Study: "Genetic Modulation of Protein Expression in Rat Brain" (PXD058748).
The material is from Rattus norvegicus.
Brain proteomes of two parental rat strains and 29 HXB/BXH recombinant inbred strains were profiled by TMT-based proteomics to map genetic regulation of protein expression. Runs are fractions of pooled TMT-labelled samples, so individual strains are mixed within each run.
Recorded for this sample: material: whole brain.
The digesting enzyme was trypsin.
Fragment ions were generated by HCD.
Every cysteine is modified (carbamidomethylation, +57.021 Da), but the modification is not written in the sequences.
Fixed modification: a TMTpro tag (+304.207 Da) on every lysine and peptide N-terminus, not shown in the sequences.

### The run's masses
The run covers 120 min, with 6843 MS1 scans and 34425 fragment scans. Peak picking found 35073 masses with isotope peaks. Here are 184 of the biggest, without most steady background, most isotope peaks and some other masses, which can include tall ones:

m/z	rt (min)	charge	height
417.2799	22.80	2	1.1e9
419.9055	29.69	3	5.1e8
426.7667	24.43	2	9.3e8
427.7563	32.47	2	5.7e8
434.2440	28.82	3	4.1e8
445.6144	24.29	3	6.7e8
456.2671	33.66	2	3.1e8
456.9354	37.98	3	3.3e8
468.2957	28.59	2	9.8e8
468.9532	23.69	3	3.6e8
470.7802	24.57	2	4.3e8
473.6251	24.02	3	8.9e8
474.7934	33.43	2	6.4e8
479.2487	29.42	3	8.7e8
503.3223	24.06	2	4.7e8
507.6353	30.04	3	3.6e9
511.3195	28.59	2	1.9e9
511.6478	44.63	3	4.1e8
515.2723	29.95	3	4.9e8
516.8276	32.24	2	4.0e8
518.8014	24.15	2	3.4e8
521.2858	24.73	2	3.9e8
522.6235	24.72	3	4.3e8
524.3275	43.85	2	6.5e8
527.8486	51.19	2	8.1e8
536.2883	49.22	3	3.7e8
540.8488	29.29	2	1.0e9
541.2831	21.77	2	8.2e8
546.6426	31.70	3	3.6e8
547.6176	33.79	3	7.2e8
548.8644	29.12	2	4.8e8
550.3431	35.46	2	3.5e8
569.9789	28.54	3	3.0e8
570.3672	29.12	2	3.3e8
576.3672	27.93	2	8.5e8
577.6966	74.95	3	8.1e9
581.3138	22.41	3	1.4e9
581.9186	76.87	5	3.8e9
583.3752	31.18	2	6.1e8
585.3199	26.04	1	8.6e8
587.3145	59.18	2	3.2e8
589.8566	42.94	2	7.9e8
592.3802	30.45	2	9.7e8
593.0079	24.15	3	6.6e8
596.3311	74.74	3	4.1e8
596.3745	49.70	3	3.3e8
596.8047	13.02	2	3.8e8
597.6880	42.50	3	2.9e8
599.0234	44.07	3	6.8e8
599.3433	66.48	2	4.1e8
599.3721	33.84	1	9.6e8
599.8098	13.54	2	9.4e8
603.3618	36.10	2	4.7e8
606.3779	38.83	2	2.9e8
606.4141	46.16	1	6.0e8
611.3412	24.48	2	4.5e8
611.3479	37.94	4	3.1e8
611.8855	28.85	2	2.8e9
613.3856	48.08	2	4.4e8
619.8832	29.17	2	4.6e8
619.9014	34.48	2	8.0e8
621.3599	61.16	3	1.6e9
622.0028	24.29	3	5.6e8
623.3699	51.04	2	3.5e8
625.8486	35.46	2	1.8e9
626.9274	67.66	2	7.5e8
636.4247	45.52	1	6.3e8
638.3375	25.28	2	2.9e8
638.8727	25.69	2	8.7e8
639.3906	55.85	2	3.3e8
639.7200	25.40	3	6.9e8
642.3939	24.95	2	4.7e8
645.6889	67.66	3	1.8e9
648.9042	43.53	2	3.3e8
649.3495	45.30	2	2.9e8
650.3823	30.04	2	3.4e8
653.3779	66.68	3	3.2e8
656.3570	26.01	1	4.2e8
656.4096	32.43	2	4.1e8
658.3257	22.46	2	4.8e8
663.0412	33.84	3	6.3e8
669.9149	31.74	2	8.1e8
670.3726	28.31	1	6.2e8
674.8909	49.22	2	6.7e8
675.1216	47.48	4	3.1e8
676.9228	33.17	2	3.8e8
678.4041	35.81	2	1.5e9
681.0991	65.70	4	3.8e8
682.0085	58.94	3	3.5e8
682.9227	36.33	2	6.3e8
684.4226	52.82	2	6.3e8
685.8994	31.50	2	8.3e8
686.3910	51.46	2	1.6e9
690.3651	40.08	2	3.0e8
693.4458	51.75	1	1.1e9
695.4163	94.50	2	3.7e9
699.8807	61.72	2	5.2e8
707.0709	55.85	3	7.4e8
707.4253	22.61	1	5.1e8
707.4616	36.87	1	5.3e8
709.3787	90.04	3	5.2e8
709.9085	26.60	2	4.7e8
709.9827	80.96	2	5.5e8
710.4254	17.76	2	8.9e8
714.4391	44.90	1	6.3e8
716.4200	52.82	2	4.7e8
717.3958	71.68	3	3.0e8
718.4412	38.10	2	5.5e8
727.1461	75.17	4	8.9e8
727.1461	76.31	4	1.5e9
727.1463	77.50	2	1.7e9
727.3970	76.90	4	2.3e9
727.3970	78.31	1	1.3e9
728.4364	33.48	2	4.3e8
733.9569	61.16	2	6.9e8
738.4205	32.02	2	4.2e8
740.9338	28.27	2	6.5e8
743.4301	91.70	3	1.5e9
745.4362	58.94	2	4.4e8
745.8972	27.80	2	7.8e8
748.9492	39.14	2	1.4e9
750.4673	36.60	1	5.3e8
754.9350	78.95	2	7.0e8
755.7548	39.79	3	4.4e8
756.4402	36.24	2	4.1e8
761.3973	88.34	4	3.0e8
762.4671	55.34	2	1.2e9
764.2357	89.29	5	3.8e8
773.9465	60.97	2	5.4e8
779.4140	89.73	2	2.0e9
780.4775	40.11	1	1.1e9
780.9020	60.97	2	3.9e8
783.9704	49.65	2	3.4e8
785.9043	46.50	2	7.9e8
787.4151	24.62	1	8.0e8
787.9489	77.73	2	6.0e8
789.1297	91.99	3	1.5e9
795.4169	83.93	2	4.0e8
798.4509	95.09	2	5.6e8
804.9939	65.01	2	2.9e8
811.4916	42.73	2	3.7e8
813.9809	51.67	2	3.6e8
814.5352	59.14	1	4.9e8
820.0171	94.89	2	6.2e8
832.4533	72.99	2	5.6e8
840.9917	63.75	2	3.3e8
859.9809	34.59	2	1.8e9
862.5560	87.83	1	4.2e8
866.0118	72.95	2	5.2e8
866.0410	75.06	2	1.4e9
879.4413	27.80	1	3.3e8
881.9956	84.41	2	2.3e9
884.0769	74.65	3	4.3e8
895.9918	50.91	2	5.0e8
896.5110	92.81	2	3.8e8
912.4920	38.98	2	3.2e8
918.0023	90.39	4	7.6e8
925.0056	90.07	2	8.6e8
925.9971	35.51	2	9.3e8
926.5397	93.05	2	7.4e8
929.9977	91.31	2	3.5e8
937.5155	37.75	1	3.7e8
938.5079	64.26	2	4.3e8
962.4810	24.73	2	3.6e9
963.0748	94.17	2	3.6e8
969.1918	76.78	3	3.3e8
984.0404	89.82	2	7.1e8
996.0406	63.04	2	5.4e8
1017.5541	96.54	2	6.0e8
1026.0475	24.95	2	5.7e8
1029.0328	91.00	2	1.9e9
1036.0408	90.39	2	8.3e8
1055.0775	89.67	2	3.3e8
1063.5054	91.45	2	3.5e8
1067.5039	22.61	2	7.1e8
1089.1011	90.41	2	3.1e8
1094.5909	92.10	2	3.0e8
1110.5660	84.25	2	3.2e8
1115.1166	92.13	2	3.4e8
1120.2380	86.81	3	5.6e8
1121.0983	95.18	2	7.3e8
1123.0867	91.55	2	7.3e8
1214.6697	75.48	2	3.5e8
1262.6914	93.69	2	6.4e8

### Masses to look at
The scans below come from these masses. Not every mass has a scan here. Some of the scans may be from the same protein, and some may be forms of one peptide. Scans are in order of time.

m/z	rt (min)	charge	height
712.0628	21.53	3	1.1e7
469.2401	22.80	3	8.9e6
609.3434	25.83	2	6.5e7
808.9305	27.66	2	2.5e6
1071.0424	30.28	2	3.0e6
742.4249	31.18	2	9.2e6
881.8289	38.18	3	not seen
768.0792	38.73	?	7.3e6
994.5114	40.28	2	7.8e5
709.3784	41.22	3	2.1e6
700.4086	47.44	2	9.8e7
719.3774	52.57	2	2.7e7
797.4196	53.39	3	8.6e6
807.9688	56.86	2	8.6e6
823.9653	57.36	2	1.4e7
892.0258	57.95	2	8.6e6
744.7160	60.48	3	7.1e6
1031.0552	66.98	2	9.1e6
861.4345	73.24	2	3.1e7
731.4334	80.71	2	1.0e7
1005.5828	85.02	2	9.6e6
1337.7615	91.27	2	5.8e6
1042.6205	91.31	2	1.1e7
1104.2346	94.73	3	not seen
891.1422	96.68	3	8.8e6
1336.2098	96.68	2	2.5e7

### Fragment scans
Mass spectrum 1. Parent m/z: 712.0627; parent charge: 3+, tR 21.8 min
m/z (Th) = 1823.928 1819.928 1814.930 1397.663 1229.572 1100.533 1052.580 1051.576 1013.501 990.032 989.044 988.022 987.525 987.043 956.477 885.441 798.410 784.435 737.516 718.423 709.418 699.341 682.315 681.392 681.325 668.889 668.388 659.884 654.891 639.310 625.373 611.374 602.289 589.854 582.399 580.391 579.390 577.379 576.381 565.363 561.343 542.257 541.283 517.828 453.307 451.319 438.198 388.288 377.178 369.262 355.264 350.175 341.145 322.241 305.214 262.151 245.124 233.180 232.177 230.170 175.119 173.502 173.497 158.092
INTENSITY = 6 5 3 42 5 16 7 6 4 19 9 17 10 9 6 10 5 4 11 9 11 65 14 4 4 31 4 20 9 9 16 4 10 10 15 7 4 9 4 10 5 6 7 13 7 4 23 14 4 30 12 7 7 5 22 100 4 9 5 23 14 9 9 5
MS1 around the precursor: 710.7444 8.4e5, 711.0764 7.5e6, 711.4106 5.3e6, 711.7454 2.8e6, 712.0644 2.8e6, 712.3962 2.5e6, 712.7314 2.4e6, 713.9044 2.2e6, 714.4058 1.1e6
Interpretation: KPAESGASVPPQDSR (99%)
From: Epsin-2 (Epn2, Q9Z1Z3)
Annotated peaks: 262.151 -> y2; 699.341 -> y6; 1397.663 -> y14; 668.889 -> b8²⁺; 369.262 -> b1²⁺; 438.198 -> internal-PPQD; 305.214 -> cleaved tag; 659.884 -> b8-H2O²⁺; 1100.533 -> y11; 625.373 -> b7²⁺; 682.315 -> y6-NH3; 175.119 -> y1; 517.828 -> b4²⁺; 737.516 -> b1; 709.418 -> b9-H2O²⁺; 602.289 -> y5; 589.854 -> b6²⁺; 885.441 -> y8; 718.423 -> b9²⁺; 341.145 -> internal-PQD; 453.307 -> b3²⁺; 350.175 -> y6²⁺; 956.477 -> y9; 542.257 -> y11-NH3²⁺; 1229.572 -> y12; 158.092 -> y1-NH3; 798.410 -> y7; 561.343 -> b5²⁺; 377.178 -> y3; 681.325 -> y6-H2O; 245.124 -> y2-NH3; 1013.501 -> y10

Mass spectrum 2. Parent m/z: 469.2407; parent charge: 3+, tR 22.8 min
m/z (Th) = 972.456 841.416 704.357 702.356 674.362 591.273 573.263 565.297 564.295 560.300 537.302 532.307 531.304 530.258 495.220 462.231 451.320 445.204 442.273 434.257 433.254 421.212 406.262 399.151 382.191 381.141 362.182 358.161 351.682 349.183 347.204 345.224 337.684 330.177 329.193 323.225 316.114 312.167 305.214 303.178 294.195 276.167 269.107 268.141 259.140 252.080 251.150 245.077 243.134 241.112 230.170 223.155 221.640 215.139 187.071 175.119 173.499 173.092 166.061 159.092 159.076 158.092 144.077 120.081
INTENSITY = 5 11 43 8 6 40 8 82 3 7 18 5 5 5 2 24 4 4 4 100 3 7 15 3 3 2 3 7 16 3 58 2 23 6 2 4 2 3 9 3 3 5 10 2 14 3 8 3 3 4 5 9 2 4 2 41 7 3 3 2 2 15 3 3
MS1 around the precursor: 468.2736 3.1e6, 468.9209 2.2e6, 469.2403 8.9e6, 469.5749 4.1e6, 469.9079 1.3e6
Interpretation: EMHLEDATR (99%)
From: Rho guanine nucleotide exchange factor 33 (Arhgef33, A0ABK0L5X8)
Annotated peaks: 434.257 -> b1; 565.297 -> b2; 347.204 -> y3; 704.357 -> y6; 175.119 -> y1; 591.273 -> y5; 462.231 -> y4; 537.302 -> a2; 351.682 -> b3²⁺; 406.262 -> a1; 158.092 -> y1-NH3; 259.140 -> y2-NH3; 841.416 -> y7; 269.107 -> internal-MH; 305.214 -> cleaved tag; 223.155 -> internal-HL-CO; 702.356 -> b3; 251.150 -> internal-HL; 573.263 -> y5-H2O; 421.212 -> y7²⁺; 358.161 -> internal-LED; 330.177 -> y3-NH3; 674.362 -> a3; 972.456 -> y8; 276.167 -> y2; 530.258 -> b6²⁺; 241.112 -> internal-MH-CO; 445.204 -> y4-NH3; 215.139 -> internal-LE-CO; 245.077 -> internal-ED; 173.092 -> internal-AT; 243.134 -> internal-LE; 382.191 -> internal-MHL; 329.193 -> y3-H2O; 187.071 -> internal-DA; 316.114 -> internal-EDA; 495.220 -> internal-HLED; 159.076 -> internal-DA-CO

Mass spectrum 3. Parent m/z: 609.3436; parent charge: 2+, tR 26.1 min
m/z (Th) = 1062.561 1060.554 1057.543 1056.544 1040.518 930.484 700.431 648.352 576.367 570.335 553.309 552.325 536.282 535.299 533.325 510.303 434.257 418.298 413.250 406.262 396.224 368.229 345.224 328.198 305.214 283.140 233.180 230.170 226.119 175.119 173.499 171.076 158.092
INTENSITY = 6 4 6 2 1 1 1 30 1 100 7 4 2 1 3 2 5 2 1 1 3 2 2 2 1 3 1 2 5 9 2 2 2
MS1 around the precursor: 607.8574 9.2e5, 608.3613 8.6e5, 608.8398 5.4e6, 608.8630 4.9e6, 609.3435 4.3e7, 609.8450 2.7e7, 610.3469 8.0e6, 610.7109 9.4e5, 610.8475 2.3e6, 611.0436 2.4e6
Interpretation: EVDPQGLR (99%)
From: Dynamin-3 (Dnm3, Q08877) (or a close relative)
Annotated peaks: 570.335 -> y5; 648.352 -> b3; 175.119 -> y1; 553.309 -> y5-NH3; 226.119 -> internal-PQ; 434.257 -> b1; 283.140 -> internal-PQG; 396.224 -> internal-PQGL; 533.325 -> b2; 158.092 -> y1-NH3; 328.198 -> y3-NH3; 345.224 -> y3; 406.262 -> a1; 930.484 -> b6; 305.214 -> cleaved tag

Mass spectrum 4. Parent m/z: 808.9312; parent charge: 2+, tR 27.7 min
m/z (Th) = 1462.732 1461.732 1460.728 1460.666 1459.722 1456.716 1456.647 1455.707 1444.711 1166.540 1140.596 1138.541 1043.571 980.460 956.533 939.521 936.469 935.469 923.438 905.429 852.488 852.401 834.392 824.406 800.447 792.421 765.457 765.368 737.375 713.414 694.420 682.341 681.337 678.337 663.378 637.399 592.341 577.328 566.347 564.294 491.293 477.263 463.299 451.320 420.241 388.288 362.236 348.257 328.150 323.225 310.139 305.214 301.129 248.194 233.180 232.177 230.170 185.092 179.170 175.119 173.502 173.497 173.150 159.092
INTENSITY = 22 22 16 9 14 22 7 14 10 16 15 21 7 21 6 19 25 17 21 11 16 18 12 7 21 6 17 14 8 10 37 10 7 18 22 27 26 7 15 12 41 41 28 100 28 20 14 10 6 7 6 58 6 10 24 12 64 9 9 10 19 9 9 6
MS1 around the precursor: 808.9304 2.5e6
Interpretation: GDSNSSAGWK (99%)
From: Forkhead box protein O1 (Foxo1, G3V7R4)
Annotated peaks: 451.320 -> y1; 305.214 -> cleaved tag; 477.263 -> b2; 694.420 -> y3; 637.399 -> y2; 980.460 -> b8; 923.438 -> b7; 1138.541 -> a9; 939.521 -> y6; 678.337 -> b4; 852.401 -> b6; 765.457 -> y4; 1166.540 -> b9; 852.488 -> y5; 1140.596 -> y8; 765.368 -> b5; 362.236 -> b1; 564.294 -> b3; 834.392 -> b6-H2O; 905.429 -> b7-H2O; 737.375 -> a5; 824.406 -> a6; 159.092 -> imm(W)

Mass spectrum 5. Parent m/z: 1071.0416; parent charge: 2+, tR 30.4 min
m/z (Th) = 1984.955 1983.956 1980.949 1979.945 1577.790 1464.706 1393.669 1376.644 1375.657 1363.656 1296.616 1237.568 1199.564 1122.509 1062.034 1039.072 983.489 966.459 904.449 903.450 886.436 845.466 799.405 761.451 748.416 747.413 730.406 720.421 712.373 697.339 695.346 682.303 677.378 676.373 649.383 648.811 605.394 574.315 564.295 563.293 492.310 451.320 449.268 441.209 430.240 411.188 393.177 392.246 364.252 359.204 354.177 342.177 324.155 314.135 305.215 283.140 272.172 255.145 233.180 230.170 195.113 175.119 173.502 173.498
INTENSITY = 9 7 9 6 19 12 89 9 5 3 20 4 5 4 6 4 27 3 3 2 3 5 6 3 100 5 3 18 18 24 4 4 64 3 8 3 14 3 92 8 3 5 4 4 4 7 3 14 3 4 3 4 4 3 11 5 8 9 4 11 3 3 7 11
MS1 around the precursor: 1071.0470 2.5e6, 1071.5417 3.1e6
Interpretation: SGDLAPPESPSSPGQASPR (99%)
From: Spermatogenesis associated 2-like (Spata2L, A0ABK0M6R4)
Annotated peaks: 748.416 -> b5; 564.295 -> b3; 1393.669 -> y14; 677.378 -> b4; 983.489 -> y10; 697.339 -> y14²⁺; 1296.616 -> y13; 1577.790 -> y16; 720.421 -> a5; 712.373 -> y7; 392.246 -> b1; 1464.706 -> y15; 305.215 -> cleaved tag; 255.145 -> y2-NH3; 1376.644 -> y14-NH3; 649.383 -> a4; 272.172 -> y2; 411.188 -> internal-PPES; 799.405 -> y8; 1062.034 -> p-H2O²⁺; 283.140 -> internal-PGQ; 1199.564 -> y12; 1375.657 -> y14-H2O; 845.466 -> b6; 430.240 -> y4; 324.155 -> internal-PPE; 449.268 -> b2; 441.209 -> internal-PGQAS; 359.204 -> y3; 342.177 -> y3-NH3; 695.346 -> y7-NH3; 730.406 -> b5-H2O; 354.177 -> internal-PGQA; 314.135 -> internal-PES; 364.252 -> a1; 966.459 -> y10-NH3; 175.119 -> y1; 195.113 -> internal-PP; 886.436 -> y9; 648.811 -> y13²⁺

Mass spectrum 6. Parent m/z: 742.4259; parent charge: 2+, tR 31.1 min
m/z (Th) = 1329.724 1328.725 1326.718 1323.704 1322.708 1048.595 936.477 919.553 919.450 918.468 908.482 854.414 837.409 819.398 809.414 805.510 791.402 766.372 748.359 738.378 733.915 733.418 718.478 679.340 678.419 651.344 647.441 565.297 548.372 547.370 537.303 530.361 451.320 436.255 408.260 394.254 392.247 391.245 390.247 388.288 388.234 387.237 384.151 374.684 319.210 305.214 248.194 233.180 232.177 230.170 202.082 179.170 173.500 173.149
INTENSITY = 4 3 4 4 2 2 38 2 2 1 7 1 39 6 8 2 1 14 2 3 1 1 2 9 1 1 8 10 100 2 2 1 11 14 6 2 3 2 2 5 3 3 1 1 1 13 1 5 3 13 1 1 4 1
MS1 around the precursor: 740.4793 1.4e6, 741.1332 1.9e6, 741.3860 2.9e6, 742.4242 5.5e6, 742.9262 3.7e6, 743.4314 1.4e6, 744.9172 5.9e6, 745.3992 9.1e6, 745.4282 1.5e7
Interpretation: MENSAVPK (99%)
From: Splicing factor 3b, subunit 2 (Predicted), isoform CRA_a (Sf3b2, A6HZ38)
Annotated peaks: 548.372 -> y2; 837.409 -> b5; 936.477 -> b6; 436.255 -> b1; 766.372 -> b4; 305.214 -> cleaved tag; 451.320 -> y1; 565.297 -> b2; 679.340 -> b3; 809.414 -> a5; 647.441 -> y3; 908.482 -> a6; 819.398 -> b5-H2O; 408.260 -> a1; 738.378 -> a4; 748.359 -> b4-H2O; 394.254 -> y5-H2O²⁺; 718.478 -> y4; 805.510 -> y5; 537.303 -> a2; 919.553 -> y6; 919.450 -> b6-NH3; 1048.595 -> y7; 733.915 -> p-NH3²⁺; 530.361 -> y2-H2O; 733.418 -> p-H2O²⁺; 918.468 -> b6-H2O; 202.082 -> internal-NS; 651.344 -> a3

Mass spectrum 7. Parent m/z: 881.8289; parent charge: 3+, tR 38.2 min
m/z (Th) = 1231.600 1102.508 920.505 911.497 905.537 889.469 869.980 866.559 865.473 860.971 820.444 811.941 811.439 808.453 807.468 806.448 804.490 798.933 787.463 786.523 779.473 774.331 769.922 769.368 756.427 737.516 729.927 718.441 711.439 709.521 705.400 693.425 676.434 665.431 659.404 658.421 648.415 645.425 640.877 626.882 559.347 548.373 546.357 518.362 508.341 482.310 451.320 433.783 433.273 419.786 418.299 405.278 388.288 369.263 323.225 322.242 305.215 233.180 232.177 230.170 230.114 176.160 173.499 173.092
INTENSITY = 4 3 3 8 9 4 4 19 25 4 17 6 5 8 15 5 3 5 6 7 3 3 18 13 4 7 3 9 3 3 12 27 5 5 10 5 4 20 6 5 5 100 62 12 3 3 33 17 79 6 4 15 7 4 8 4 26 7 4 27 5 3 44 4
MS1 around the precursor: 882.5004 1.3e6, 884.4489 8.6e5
Interpretation: KEPPGYEETVTQQPK (99%)
From: Myocardin related transcription factor A (Mrtfa, A0A0G2JXC5)
Annotated peaks: 548.373 -> y2; 451.320 -> y1; 305.215 -> cleaved tag; 866.559 -> b2; 769.922 -> b8²⁺; 433.783 -> b2²⁺; 820.444 -> b9²⁺; 705.400 -> b7²⁺; 659.404 -> y3-NH3; 905.537 -> y5; 911.497 -> b11-H2O²⁺; 737.516 -> b1; 640.877 -> b6²⁺; 811.941 -> b9-H2O²⁺ 13C; 787.463 -> y4-NH3; 811.439 -> b9-H2O²⁺; 559.347 -> b5²⁺; 658.421 -> y3-H2O; 676.434 -> y3; 889.469 -> y13²⁺; 369.263 -> b1²⁺; 860.971 -> b10-H2O²⁺; 869.980 -> b10²⁺; 920.505 -> b11²⁺; 482.310 -> b3²⁺; 709.521 -> a1; 804.490 -> y4

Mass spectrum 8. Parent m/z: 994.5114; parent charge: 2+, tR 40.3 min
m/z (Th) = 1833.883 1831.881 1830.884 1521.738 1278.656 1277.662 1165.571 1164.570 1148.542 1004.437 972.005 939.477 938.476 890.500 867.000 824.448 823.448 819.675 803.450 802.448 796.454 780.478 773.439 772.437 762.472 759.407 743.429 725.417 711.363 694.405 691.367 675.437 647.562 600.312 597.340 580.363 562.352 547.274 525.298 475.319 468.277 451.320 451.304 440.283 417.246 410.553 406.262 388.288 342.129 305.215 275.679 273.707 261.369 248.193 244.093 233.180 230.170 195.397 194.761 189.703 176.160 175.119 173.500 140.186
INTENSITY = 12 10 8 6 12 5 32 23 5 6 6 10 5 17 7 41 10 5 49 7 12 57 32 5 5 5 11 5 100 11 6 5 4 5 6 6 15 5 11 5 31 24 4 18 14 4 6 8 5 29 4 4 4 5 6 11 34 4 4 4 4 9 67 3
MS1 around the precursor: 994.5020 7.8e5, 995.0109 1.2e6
Interpretation: YGADIPEDENEK (99%)
From: Interferon-induced GTP-binding protein Mx2 (Mx2, P18589) (or a close relative)
Annotated peaks: 711.363 -> b4; 824.448 -> b5; 1165.571 -> b8; 468.277 -> b1; 305.215 -> cleaved tag; 451.320 -> y1; 1164.570 -> y7; 440.283 -> a1; 562.352 -> y2-H2O; 796.454 -> a5; 525.298 -> b2; 694.405 -> y3; 823.448 -> y4; 580.363 -> y2; 244.093 -> internal-GAD; 938.476 -> y5; 1277.662 -> y8; 342.129 -> internal-PED

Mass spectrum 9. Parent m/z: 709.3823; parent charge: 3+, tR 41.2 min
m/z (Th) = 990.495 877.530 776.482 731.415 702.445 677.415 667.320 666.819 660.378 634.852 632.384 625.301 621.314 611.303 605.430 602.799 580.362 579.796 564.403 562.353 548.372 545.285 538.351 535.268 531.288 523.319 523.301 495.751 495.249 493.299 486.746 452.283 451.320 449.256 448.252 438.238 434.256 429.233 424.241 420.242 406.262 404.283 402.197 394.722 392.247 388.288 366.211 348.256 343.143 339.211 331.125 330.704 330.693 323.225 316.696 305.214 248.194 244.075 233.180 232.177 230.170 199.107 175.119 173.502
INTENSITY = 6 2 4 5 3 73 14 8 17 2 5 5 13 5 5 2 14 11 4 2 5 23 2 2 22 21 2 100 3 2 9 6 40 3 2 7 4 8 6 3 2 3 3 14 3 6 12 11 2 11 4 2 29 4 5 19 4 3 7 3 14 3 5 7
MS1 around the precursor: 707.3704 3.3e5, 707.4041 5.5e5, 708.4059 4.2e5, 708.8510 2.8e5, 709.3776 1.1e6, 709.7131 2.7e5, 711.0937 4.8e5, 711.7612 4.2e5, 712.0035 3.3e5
Interpretation: FAHAGSDVCTVPEK (90%)
From: Lys-63-specific deubiquitinase BRCC36 (Brcc3, B2RYM5)
Annotated peaks: 495.751 -> b7²⁺; 677.415 -> y3; 451.320 -> y1; 330.693 -> b3²⁺; 545.285 -> b8²⁺; 523.319 -> b2; 305.214 -> cleaved tag; 660.378 -> b3; 394.722 -> b5²⁺; 580.362 -> y2; 366.211 -> b4²⁺; 339.211 -> y3²⁺; 486.746 -> b7-H2O²⁺; 666.819 -> b10-H2O²⁺; 429.233 -> b6-H2O²⁺; 438.238 -> b6²⁺; 990.495 -> b7; 452.283 -> b1; 625.301 -> b9²⁺; 731.415 -> b4; 632.384 -> a3; 776.482 -> y4; 331.125 -> internal-AGSD; 562.353 -> y2-H2O; 877.530 -> y5

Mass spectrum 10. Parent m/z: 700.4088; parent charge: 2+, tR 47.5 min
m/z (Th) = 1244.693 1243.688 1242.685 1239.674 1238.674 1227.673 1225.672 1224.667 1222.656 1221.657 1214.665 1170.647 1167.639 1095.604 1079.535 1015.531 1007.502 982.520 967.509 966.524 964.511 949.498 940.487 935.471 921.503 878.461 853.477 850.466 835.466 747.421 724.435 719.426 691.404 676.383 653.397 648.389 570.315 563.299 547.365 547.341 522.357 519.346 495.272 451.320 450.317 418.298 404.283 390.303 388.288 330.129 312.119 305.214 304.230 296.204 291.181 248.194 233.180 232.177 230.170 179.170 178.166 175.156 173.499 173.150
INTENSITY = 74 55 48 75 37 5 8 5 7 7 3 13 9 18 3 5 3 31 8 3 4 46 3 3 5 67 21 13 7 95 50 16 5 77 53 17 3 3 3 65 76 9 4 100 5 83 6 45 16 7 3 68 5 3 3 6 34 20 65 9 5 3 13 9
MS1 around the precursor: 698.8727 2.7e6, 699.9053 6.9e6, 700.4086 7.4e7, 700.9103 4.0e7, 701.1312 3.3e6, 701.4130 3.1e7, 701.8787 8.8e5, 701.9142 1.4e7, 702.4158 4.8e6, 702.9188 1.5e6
Interpretation: LEEAMAK (99%)
From: Glutathione S-transferase omega (Gsto1, A6JHR8)
Annotated peaks: 451.320 -> y1; 747.421 -> b4; 418.298 -> b1; 676.383 -> b3; 522.357 -> y2; 305.214 -> cleaved tag; 878.461 -> b5; 547.341 -> b2; 653.397 -> y3; 724.435 -> y4; 949.498 -> b6; 390.303 -> a1; 982.520 -> y6; 853.477 -> y5; 648.389 -> a3; 719.426 -> a4; 850.466 -> a5; 519.346 -> a2; 330.129 -> internal-EEA; 835.466 -> y5-H2O; 691.404 -> p-H2O²⁺; 921.503 -> a6; 964.511 -> y6-H2O; 312.119 -> internal-EEA-H2O

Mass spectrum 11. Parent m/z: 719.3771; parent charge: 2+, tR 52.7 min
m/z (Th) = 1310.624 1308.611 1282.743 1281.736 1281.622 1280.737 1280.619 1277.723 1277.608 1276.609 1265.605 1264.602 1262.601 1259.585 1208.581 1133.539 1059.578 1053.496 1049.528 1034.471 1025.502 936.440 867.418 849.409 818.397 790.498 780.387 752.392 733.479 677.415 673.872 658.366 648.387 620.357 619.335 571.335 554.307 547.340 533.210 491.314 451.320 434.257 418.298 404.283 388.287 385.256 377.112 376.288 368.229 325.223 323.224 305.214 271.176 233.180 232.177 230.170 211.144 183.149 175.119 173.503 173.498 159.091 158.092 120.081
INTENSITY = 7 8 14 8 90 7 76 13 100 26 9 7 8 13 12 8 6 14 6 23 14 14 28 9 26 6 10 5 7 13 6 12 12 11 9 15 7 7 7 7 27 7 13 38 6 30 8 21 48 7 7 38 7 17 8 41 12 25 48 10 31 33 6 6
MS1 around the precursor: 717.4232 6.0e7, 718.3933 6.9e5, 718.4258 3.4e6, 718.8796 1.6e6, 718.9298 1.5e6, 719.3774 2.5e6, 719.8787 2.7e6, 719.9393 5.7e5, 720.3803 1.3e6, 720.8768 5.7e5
Interpretation: VSECSWPIR (99%)
From: Auxilin (Dnajc6, A0A8I6AMT9)
Annotated peaks: 368.229 -> y3-NH3; 175.119 -> y1; 305.214 -> cleaved tag; 404.283 -> b1; 159.091 -> imm(W); 385.256 -> y3; 867.418 -> b5; 818.397 -> y6; 1034.471 -> y8; 376.288 -> a1; 571.335 -> y4; 1025.502 -> a6; 1053.496 -> b6; 658.366 -> y5; 620.357 -> b3; 780.387 -> b4; 849.409 -> b5-H2O; 377.112 -> internal-SEC; 271.176 -> y2-NH3; 491.314 -> b2; 554.307 -> y4-NH3; 158.092 -> y1-NH3; 752.392 -> a4

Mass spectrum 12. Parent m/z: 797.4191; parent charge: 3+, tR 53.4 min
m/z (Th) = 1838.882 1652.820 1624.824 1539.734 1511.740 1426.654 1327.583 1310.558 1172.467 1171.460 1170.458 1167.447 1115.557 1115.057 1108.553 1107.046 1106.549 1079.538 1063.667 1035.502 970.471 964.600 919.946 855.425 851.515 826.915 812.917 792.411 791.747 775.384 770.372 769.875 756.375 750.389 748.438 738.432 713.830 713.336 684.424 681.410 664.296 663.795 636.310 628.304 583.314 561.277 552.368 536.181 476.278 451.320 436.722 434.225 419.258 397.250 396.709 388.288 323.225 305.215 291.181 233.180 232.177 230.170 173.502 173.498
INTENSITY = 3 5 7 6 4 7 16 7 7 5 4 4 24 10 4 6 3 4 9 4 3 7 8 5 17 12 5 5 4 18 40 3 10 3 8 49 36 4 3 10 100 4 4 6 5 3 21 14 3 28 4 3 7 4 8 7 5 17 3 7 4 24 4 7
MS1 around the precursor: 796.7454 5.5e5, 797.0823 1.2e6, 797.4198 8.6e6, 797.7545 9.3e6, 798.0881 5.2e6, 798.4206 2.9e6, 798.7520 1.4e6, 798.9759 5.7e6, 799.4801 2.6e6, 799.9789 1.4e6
Interpretation: NGCRPYCDVLIGETK (99%)
From: Auxilin (Dnajc6, A0A8I6AMT9)
Annotated peaks: 664.296 -> b8²⁺; 738.432 -> y4; 770.372 -> b10²⁺; 713.830 -> b9²⁺; 451.320 -> y1; 552.368 -> y2; 775.384 -> b4-NH3; 305.215 -> cleaved tag; 851.515 -> y5; 1327.583 -> b8; 536.181 -> internal-PYCD; 826.915 -> b11²⁺; 681.410 -> y3; 1063.667 -> y7; 919.946 -> b13²⁺; 396.709 -> b4²⁺; 1310.558 -> b8-NH3; 419.258 -> b1; 964.600 -> y6; 1624.824 -> a11; 1426.654 -> b9; 1539.734 -> b10; 1652.820 -> b11; 855.425 -> b12²⁺; 792.411 -> b4; 1511.740 -> a10; 436.722 -> b5-NH3²⁺; 1035.502 -> b6-NH3; 636.310 -> b3; 791.747 -> p-NH3³⁺; 476.278 -> b2; 970.471 -> b14²⁺; 1838.882 -> b13

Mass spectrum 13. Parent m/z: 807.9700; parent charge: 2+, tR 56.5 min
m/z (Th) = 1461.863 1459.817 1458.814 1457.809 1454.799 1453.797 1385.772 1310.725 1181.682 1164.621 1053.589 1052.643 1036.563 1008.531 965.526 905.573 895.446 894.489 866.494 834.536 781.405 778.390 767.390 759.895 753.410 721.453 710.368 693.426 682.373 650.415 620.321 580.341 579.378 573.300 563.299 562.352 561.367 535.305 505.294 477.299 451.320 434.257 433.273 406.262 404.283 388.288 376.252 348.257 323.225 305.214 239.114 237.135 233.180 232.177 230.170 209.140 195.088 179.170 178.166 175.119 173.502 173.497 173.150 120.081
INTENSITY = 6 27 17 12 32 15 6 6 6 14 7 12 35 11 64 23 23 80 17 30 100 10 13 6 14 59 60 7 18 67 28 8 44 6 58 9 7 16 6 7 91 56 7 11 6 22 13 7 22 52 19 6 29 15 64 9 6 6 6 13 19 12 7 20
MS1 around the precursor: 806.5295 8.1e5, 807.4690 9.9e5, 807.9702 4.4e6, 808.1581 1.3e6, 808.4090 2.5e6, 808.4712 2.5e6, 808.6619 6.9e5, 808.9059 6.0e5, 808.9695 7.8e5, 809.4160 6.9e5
Interpretation: EEFALAAQK (99%)
From: Electrogenic aspartate/glutamate antiporter SLC25A13, mitochondrial (Slc25a13, F1LZW6)
Annotated peaks: 781.405 -> b4; 451.320 -> y1; 894.489 -> b5; 650.415 -> y3; 965.526 -> b6; 710.368 -> b3; 721.453 -> y4; 563.299 -> b2; 434.257 -> b1; 305.214 -> cleaved tag; 579.378 -> y2; 1036.563 -> b7; 834.536 -> y5; 905.573 -> y6; 120.081 -> imm(F); 682.373 -> a3; 866.494 -> a5; 535.305 -> a2; 753.410 -> a4; 1164.621 -> b8; 1052.643 -> y7; 406.262 -> a1; 562.352 -> y2-NH3; 561.367 -> y2-H2O; 1181.682 -> y8

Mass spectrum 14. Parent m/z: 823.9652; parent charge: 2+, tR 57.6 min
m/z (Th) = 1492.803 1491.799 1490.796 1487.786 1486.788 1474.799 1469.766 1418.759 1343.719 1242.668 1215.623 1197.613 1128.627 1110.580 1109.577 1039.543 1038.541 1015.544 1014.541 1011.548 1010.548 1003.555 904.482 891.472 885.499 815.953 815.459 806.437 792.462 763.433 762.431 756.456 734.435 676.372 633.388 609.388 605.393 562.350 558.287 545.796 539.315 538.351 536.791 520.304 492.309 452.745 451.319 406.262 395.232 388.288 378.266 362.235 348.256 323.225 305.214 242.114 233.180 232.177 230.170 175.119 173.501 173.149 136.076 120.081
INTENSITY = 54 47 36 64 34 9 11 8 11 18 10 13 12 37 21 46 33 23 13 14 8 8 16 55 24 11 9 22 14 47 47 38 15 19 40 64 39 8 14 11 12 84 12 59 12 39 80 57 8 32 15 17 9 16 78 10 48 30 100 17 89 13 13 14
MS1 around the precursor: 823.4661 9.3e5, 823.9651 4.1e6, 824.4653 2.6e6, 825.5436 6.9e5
Interpretation: TNLEEFASK (99%)
From: Vacuolar-sorting protein SNF8 (Snf8, Q5RK19)
Annotated peaks: 538.351 -> y2; 451.319 -> y1; 305.214 -> cleaved tag; 609.388 -> y3; 520.304 -> b2; 406.262 -> b1; 891.472 -> b5; 762.431 -> b4; 633.388 -> b3; 605.393 -> a3; 756.456 -> y4; 1038.541 -> b6; 885.499 -> y5; 1109.577 -> b7; 378.266 -> a1; 734.435 -> a4; 120.081 -> imm(F); 1014.541 -> y6; 492.309 -> a2; 815.953 -> p-NH3²⁺ 13C; 815.459 -> p-NH3²⁺; 1010.548 -> a6

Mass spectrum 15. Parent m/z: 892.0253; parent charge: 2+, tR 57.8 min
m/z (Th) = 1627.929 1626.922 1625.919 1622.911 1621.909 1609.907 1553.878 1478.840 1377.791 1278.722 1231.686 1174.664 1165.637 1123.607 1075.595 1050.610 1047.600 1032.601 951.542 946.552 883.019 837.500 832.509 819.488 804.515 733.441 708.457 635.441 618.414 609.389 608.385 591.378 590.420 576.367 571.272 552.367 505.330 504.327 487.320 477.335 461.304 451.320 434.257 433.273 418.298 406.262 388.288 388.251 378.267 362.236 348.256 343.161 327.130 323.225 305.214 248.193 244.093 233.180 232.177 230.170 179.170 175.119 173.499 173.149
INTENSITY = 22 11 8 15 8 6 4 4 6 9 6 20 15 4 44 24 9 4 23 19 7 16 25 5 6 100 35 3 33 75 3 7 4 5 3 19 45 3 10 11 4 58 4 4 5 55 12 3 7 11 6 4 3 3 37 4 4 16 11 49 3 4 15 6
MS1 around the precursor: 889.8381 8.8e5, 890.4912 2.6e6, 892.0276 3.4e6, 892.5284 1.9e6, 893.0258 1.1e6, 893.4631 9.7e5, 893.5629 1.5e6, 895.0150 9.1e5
Interpretation: TVLDVNEVGTK (99%)
From: Serpin family A member 4 (Serpina4, A0ABK0LIE8)
Annotated peaks: 733.441 -> b4; 609.389 -> y3; 451.320 -> y1; 406.262 -> b1; 505.330 -> b2; 1075.595 -> b7; 305.214 -> cleaved tag; 708.457 -> y4; 618.414 -> b3; 832.509 -> b5; 1050.610 -> y7; 951.542 -> y6; 1174.664 -> b8; 946.552 -> b6; 552.367 -> y2; 837.500 -> y5; 1165.637 -> y8; 477.335 -> a2; 487.320 -> b2-H2O; 1047.600 -> a7; 1278.722 -> y9; 591.378 -> y3-H2O; 378.267 -> a1; 883.019 -> p-H2O²⁺; 1377.791 -> y10; 804.515 -> a5; 1231.686 -> b9; 819.488 -> y5-H2O; 590.420 -> a3; 244.093 -> internal-NE; 343.161 -> internal-VNE; 1032.601 -> y7-H2O

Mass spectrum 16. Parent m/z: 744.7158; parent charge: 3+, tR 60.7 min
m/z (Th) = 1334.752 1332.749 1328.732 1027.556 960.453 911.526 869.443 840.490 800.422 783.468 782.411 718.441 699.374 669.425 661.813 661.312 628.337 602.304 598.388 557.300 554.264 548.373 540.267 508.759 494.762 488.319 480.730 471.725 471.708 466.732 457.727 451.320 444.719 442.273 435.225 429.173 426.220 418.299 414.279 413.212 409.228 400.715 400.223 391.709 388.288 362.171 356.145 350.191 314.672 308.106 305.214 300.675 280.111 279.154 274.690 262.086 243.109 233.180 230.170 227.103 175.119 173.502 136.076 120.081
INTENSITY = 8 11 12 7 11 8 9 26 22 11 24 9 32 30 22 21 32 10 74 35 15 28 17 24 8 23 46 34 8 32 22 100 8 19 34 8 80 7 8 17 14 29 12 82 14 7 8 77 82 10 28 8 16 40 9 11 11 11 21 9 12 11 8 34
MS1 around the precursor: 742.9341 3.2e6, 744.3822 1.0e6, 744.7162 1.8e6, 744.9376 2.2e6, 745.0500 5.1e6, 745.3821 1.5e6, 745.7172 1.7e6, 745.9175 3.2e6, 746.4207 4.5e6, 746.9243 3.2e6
Interpretation: HDAATCFVDAGNAFK (99%)
From: Alpha-soluble NSF attachment protein (Napa, P54921)
Annotated peaks: 451.320 -> y1; 391.709 -> b5-H2O²⁺; 314.672 -> b3²⁺; 350.191 -> b4²⁺; 598.388 -> y2; 480.730 -> b6²⁺; 279.154 -> b2²⁺; 557.300 -> b2; 120.081 -> imm(F); 471.725 -> b6-H2O²⁺; 628.337 -> b3; 699.374 -> b4; 669.425 -> y3; 400.715 -> b5²⁺; 305.214 -> cleaved tag; 840.490 -> y5; 782.411 -> b5-H2O; 661.813 -> b9²⁺ 13C; 800.422 -> b5; 661.312 -> b9²⁺; 442.273 -> b1; 280.111 -> internal-CF-CO; 554.264 -> b7²⁺; 960.453 -> b6; 783.468 -> y4; 243.109 -> internal-AGN; 262.086 -> internal-TC; 308.106 -> internal-CF; 414.279 -> a1; 911.526 -> y6; 362.171 -> internal-FVD

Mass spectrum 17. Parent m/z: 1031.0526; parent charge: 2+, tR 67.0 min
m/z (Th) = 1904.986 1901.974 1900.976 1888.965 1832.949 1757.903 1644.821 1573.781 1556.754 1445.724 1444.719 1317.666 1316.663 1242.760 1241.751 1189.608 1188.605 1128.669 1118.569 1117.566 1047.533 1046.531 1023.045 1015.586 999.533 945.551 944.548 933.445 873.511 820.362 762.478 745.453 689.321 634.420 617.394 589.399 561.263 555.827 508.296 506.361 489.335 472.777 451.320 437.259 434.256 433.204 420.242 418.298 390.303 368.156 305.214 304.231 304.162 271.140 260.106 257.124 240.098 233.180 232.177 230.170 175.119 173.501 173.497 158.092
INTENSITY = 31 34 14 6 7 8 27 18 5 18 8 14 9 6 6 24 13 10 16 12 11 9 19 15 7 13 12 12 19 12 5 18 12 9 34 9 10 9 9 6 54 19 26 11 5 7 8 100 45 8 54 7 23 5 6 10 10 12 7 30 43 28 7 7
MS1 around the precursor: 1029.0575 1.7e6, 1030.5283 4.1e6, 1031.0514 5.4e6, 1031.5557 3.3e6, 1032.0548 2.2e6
Interpretation: LAQQQAALLMQQEER (99%)
From: Splicing factor 3b, subunit 2 (Predicted), isoform CRA_a (Sf3b2, A6HZ38)
Annotated peaks: 418.298 -> b1; 489.335 -> b2; 305.214 -> cleaved tag; 390.303 -> a1; 175.119 -> y1; 617.394 -> b3; 304.162 -> y2; 873.511 -> b5; 745.453 -> b4; 1118.569 -> y9 13C; 1015.586 -> b7; 1317.666 -> y11 13C; 1188.605 -> y10; 945.551 -> b6 13C; 944.548 -> b6; 933.445 -> y7; 689.321 -> y5; 820.362 -> y6; 1117.566 -> y9; 1047.533 -> y8 13C; 1128.669 -> b8; 561.263 -> y4; 257.124 -> internal-QQ; 1046.531 -> y8; 589.399 -> a3; 1316.663 -> y11; 1444.719 -> y12; 158.092 -> y1-NH3; 433.204 -> y3; 1242.760 -> b9 13C; 260.106 -> internal-MQ; 1241.751 -> b9; 271.140 -> internal-QAA

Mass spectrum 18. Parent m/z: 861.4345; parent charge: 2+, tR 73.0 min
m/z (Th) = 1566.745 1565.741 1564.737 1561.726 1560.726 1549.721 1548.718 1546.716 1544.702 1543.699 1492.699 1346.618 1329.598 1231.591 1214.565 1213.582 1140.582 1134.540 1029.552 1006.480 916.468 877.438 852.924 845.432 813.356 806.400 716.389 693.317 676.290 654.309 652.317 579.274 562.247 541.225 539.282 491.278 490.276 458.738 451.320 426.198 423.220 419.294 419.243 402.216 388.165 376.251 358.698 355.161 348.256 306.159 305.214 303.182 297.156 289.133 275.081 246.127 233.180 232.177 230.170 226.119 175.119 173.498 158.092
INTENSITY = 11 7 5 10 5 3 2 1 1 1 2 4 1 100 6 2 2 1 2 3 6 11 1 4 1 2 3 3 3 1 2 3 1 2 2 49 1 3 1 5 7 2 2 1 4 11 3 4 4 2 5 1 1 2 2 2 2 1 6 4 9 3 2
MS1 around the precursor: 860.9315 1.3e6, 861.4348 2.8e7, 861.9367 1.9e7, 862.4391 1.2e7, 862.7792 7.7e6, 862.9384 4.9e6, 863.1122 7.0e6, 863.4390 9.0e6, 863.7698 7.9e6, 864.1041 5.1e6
Interpretation: ADPQEAINCLMR (99%)
From: Alpha-soluble NSF attachment protein (Napa, P54921)
Annotated peaks: 1231.591 -> y10; 491.278 -> b2; 877.438 -> y7; 376.251 -> b1; 175.119 -> y1; 1214.565 -> y10-NH3; 916.468 -> b6; 305.214 -> cleaved tag; 426.198 -> internal-PQEA; 348.256 -> a1; 226.119 -> internal-PQ; 1346.618 -> y11; 845.432 -> b5; 388.165 -> internal-INC; 355.161 -> internal-PQE; 693.317 -> y5; 1006.480 -> y8; 676.290 -> y5-NH3; 716.389 -> b4; 579.274 -> y4; 539.282 -> internal-PQEAI; 806.400 -> y6; 419.243 -> y3; 289.133 -> y2-NH3; 1029.552 -> b7; 275.081 -> internal-NC; 1213.582 -> y10-H2O; 306.159 -> y2; 158.092 -> y1-NH3; 1134.540 -> y9; 402.216 -> y3-NH3; 852.924 -> p-NH3²⁺; 562.247 -> y4-NH3; 1329.598 -> y11-NH3

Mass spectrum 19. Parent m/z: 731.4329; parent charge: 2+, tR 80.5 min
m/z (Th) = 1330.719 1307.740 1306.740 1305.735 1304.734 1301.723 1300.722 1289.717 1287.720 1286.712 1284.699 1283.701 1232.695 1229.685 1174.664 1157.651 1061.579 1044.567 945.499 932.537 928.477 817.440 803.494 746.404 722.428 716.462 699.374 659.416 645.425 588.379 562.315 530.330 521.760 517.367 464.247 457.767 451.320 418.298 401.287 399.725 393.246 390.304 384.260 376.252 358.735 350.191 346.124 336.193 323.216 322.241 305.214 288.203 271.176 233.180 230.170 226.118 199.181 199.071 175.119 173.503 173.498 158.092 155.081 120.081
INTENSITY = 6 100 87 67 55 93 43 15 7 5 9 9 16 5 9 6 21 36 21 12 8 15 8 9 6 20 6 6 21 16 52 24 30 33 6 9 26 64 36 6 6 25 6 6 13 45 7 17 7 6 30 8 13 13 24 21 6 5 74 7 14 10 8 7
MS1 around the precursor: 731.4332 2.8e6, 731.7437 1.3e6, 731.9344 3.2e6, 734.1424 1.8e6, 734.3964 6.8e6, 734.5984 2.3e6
Interpretation: LVQASEELLR (99%)
From: Nucleoside diphosphate kinase (Nme3, A6HCY6)
Annotated peaks: 175.119 -> y1; 418.298 -> b1; 401.287 -> y3; 1044.567 -> y9; 517.367 -> b2; 305.214 -> cleaved tag; 390.304 -> a1; 530.330 -> y4; 645.425 -> b3; 1061.579 -> b7; 945.499 -> y8; 716.462 -> b4; 817.440 -> y7; 271.176 -> y2-NH3; 932.537 -> b6; 158.092 -> y1-NH3; 1174.664 -> b8; 746.404 -> y6; 803.494 -> b5; 928.477 -> y8-NH3; 288.203 -> y2; 346.124 -> internal-SEE; 464.247 -> y8-H2O²⁺; 722.428 -> p-H2O²⁺; 384.260 -> y3-NH3

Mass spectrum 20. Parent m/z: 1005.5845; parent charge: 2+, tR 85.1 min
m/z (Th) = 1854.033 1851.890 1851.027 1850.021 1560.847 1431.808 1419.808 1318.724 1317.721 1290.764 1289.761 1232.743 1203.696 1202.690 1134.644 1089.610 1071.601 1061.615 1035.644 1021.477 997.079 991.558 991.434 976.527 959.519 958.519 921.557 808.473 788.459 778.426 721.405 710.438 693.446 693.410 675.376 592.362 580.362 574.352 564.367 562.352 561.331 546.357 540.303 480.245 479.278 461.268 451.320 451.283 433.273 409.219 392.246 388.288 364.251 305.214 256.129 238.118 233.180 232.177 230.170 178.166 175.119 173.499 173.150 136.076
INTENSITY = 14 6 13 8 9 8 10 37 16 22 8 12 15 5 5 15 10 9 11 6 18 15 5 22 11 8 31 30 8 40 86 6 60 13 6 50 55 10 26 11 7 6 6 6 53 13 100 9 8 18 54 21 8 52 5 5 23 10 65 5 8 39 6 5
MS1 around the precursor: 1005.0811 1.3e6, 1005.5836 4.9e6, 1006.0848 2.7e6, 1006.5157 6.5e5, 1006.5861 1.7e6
Interpretation: SSLEGPTILDIEK (99%)
From: Cytoplasmic FMR1-interacting protein (Cyfip1, A0ABK0LKV3)
Annotated peaks: 451.320 -> y1; 721.405 -> b4; 693.446 -> y3; 580.362 -> y2; 392.246 -> b1; 479.278 -> b2; 305.214 -> cleaved tag; 592.362 -> b3; 778.426 -> b5; 921.557 -> y5; 808.473 -> y4; 564.367 -> a3; 976.527 -> b7; 997.079 -> p-NH3²⁺; 1317.721 -> b10; 1089.610 -> b8; 693.410 -> a4; 461.268 -> b2-H2O; 1232.743 -> y8; 562.352 -> y2-H2O; 1071.601 -> b8-H2O; 574.352 -> b3-H2O; 451.283 -> a2; 1061.615 -> a8; 958.519 -> b7-H2O; 1289.761 -> y9; 364.251 -> a1; 540.303 -> internal-PTILD; 1202.690 -> b9; 238.118 -> internal-GPT-H2O; 256.129 -> internal-GPT

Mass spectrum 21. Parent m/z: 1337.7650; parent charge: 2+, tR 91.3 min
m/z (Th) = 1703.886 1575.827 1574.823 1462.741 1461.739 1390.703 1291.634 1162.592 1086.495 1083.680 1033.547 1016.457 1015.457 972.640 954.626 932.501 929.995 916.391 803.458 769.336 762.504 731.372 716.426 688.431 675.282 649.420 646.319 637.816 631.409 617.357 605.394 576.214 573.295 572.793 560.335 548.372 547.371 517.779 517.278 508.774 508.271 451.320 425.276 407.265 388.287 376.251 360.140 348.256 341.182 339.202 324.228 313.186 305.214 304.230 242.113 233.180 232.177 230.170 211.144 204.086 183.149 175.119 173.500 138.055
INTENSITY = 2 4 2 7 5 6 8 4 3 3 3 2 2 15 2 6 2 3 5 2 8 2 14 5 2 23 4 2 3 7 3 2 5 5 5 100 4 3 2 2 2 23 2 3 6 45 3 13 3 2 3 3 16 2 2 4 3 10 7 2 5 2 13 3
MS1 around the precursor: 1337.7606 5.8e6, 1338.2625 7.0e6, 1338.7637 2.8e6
Interpretation: APSGVSETEEVALQPLLTPK (99%)
From: Palmitoyltransferase ZDHHC5 (Zdhhc5, Q2THW7)
Annotated peaks: 548.372 -> y2; 376.251 -> b1; 649.420 -> y3; 451.320 -> y1; 305.214 -> cleaved tag; 972.640 -> y6; 716.426 -> b5; 348.256 -> a1; 762.504 -> y4; 1291.634 -> b10; 1462.741 -> b12 13C; 617.357 -> b4; 211.144 -> internal-PL; 932.501 -> b7; 1390.703 -> b11; 560.335 -> b3; 803.458 -> b6; 688.431 -> a5; 183.149 -> internal-PL-CO; 1461.739 -> b12; 1575.827 -> b13 13C; 1162.592 -> b9; 360.140 -> internal-ETE; 631.409 -> y3-H2O; 313.186 -> internal-ALQ; 1033.547 -> b8; 1083.680 -> y7-NH3; 341.182 -> internal-PSGV; 324.228 -> internal-PLL; 1574.823 -> b13; 339.202 -> internal-LQP; 425.276 -> internal-PLLT; 954.626 -> y6-H2O; 242.113 -> internal-PSG

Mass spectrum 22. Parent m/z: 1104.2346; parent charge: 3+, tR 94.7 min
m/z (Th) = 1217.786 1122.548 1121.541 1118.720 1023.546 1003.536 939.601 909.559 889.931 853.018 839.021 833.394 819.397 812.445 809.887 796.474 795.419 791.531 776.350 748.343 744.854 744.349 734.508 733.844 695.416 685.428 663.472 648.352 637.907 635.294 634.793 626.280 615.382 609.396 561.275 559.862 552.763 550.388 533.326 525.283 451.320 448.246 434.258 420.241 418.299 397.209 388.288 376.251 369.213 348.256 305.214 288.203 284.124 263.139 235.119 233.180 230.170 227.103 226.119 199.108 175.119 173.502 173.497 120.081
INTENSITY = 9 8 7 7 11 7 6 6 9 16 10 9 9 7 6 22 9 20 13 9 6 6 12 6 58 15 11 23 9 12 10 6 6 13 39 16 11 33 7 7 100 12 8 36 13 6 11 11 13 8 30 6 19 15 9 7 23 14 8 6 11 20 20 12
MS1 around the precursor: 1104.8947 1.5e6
Interpretation: DLDFM(+15.99)QDM(+15.99)PEGLLLDSDTFGALVK (90%)
From: Phosphatidylinositol 4-phosphate 5-kinase type-1 gamma (Pip5k1c, Q5I6B8)
Annotated peaks: 451.320 -> y1; 420.241 -> b1; 550.388 -> y2; 305.214 -> cleaved tag; 648.352 -> b3; 791.531 -> y5; 284.124 -> internal-PEG; 120.081 -> imm(F); 734.508 -> y4; 663.472 -> y3; 795.419 -> b4; 1122.548 -> b7-CH4SO 13C; 1121.541 -> b7-CH4SO; 533.326 -> b2; 397.209 -> internal-PEGL

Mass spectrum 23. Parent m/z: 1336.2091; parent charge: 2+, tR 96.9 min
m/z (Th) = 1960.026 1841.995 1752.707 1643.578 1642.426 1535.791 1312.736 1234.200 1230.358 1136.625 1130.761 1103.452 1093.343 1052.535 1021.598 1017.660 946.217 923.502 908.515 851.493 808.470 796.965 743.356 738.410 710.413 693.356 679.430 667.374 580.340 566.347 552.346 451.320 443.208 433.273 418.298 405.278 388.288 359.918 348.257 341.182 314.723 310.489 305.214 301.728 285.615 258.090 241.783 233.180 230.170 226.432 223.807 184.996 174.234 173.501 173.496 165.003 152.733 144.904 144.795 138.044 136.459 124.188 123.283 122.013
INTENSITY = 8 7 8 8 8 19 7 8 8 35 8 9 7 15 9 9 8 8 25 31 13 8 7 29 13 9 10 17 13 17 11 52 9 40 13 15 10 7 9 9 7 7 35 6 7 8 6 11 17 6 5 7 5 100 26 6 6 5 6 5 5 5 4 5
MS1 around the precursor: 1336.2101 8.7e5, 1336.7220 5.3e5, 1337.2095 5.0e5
Interpretation: QFSALGLDPCLLEDELDK (99%)
From: Sodium-dependent neutral amino acid transporter SLC6A17 (Slc6a17, P31662)
Annotated peaks: 451.320 -> y1; 433.273 -> b1; 305.214 -> cleaved tag; 1136.625 -> b8; 851.493 -> b5; 738.410 -> b4; 908.515 -> b6; 1535.791 -> y10; 667.374 -> b3; 566.347 -> y2; 405.278 -> a1; 1052.535 -> y6; 808.470 -> y4; 710.413 -> a4; 580.340 -> b2; 552.346 -> a2; 679.430 -> y3; 1021.598 -> b7; 258.090 -> internal-PC; 923.502 -> y5

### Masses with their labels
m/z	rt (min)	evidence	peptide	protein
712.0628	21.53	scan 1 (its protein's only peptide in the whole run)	KPAESGASVPPQDSR	Epn2 (rests on one peptide)
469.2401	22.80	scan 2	EMHLEDATR	Arhgef33
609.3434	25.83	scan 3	EVDPQGLR	Dnm3 (or a close relative)
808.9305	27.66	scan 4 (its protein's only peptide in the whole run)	GDSNSSAGWK	Foxo1 (rests on one peptide)
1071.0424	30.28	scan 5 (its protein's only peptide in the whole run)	SGDLAPPESPSSPGQASPR	Spata2L (rests on one peptide)
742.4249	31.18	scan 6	MENSAVPK	Sf3b2
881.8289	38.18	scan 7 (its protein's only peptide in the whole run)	KEPPGYEETVTQQPK	Mrtfa (rests on one peptide)
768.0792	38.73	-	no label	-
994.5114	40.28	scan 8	YGADIPEDENEK	Mx2 (or a close relative)
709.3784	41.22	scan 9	FAHAGSDVCTVPEK	Brcc3
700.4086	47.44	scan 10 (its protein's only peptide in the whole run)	LEEAMAK	Gsto1 (rests on one peptide)
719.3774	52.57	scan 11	VSECSWPIR	Dnajc6
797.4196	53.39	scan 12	NGCRPYCDVLIGETK	Dnajc6
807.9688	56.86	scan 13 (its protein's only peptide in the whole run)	EEFALAAQK	Slc25a13 (rests on one peptide)
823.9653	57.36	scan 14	TNLEEFASK	Snf8
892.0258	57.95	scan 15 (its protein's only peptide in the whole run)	TVLDVNEVGTK	Serpina4 (rests on one peptide)
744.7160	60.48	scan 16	HDAATCFVDAGNAFK	Napa
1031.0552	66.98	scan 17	LAQQQAALLMQQEER	Sf3b2
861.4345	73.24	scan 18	ADPQEAINCLMR	Napa
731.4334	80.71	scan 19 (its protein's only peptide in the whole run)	LVQASEELLR	Nme3 (rests on one peptide)
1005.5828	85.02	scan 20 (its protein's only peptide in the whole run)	SSLEGPTILDIEK	Cyfip1 (rests on one peptide)
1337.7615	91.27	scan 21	APSGVSETEEVALQPLLTPK	Zdhhc5
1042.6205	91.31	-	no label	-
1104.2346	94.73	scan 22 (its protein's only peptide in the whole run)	DLDFM(+15.99)QDM(+15.99)PEGLLLDSDTFGALVK	Pip5k1c (rests on one peptide)
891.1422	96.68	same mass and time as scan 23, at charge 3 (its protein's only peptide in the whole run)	QFSALGLDPCLLEDELDK	Slc6a17 (rests on one peptide)
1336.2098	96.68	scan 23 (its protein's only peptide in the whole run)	QFSALGLDPCLLEDELDK	Slc6a17 (rests on one peptide)

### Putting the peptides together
- Scans 6 and 17: 2 peptides of Splicing factor 3b, subunit 2 (Predicted), isoform CRA_a (Sf3b2, A6HZ38). These scans cover residues 149-163 and 396-403 of its 878 residues.
- Scans 11 and 12: 2 peptides of Auxilin (Dnajc6, A0A8I6AMT9). These scans cover residues 180-188 and 304-318 of its 968 residues.
- Scans 16 and 18: 2 peptides of Alpha-soluble NSF attachment protein (Napa, P54921). These scans cover residues 79-93 and 95-106 of its 295 residues.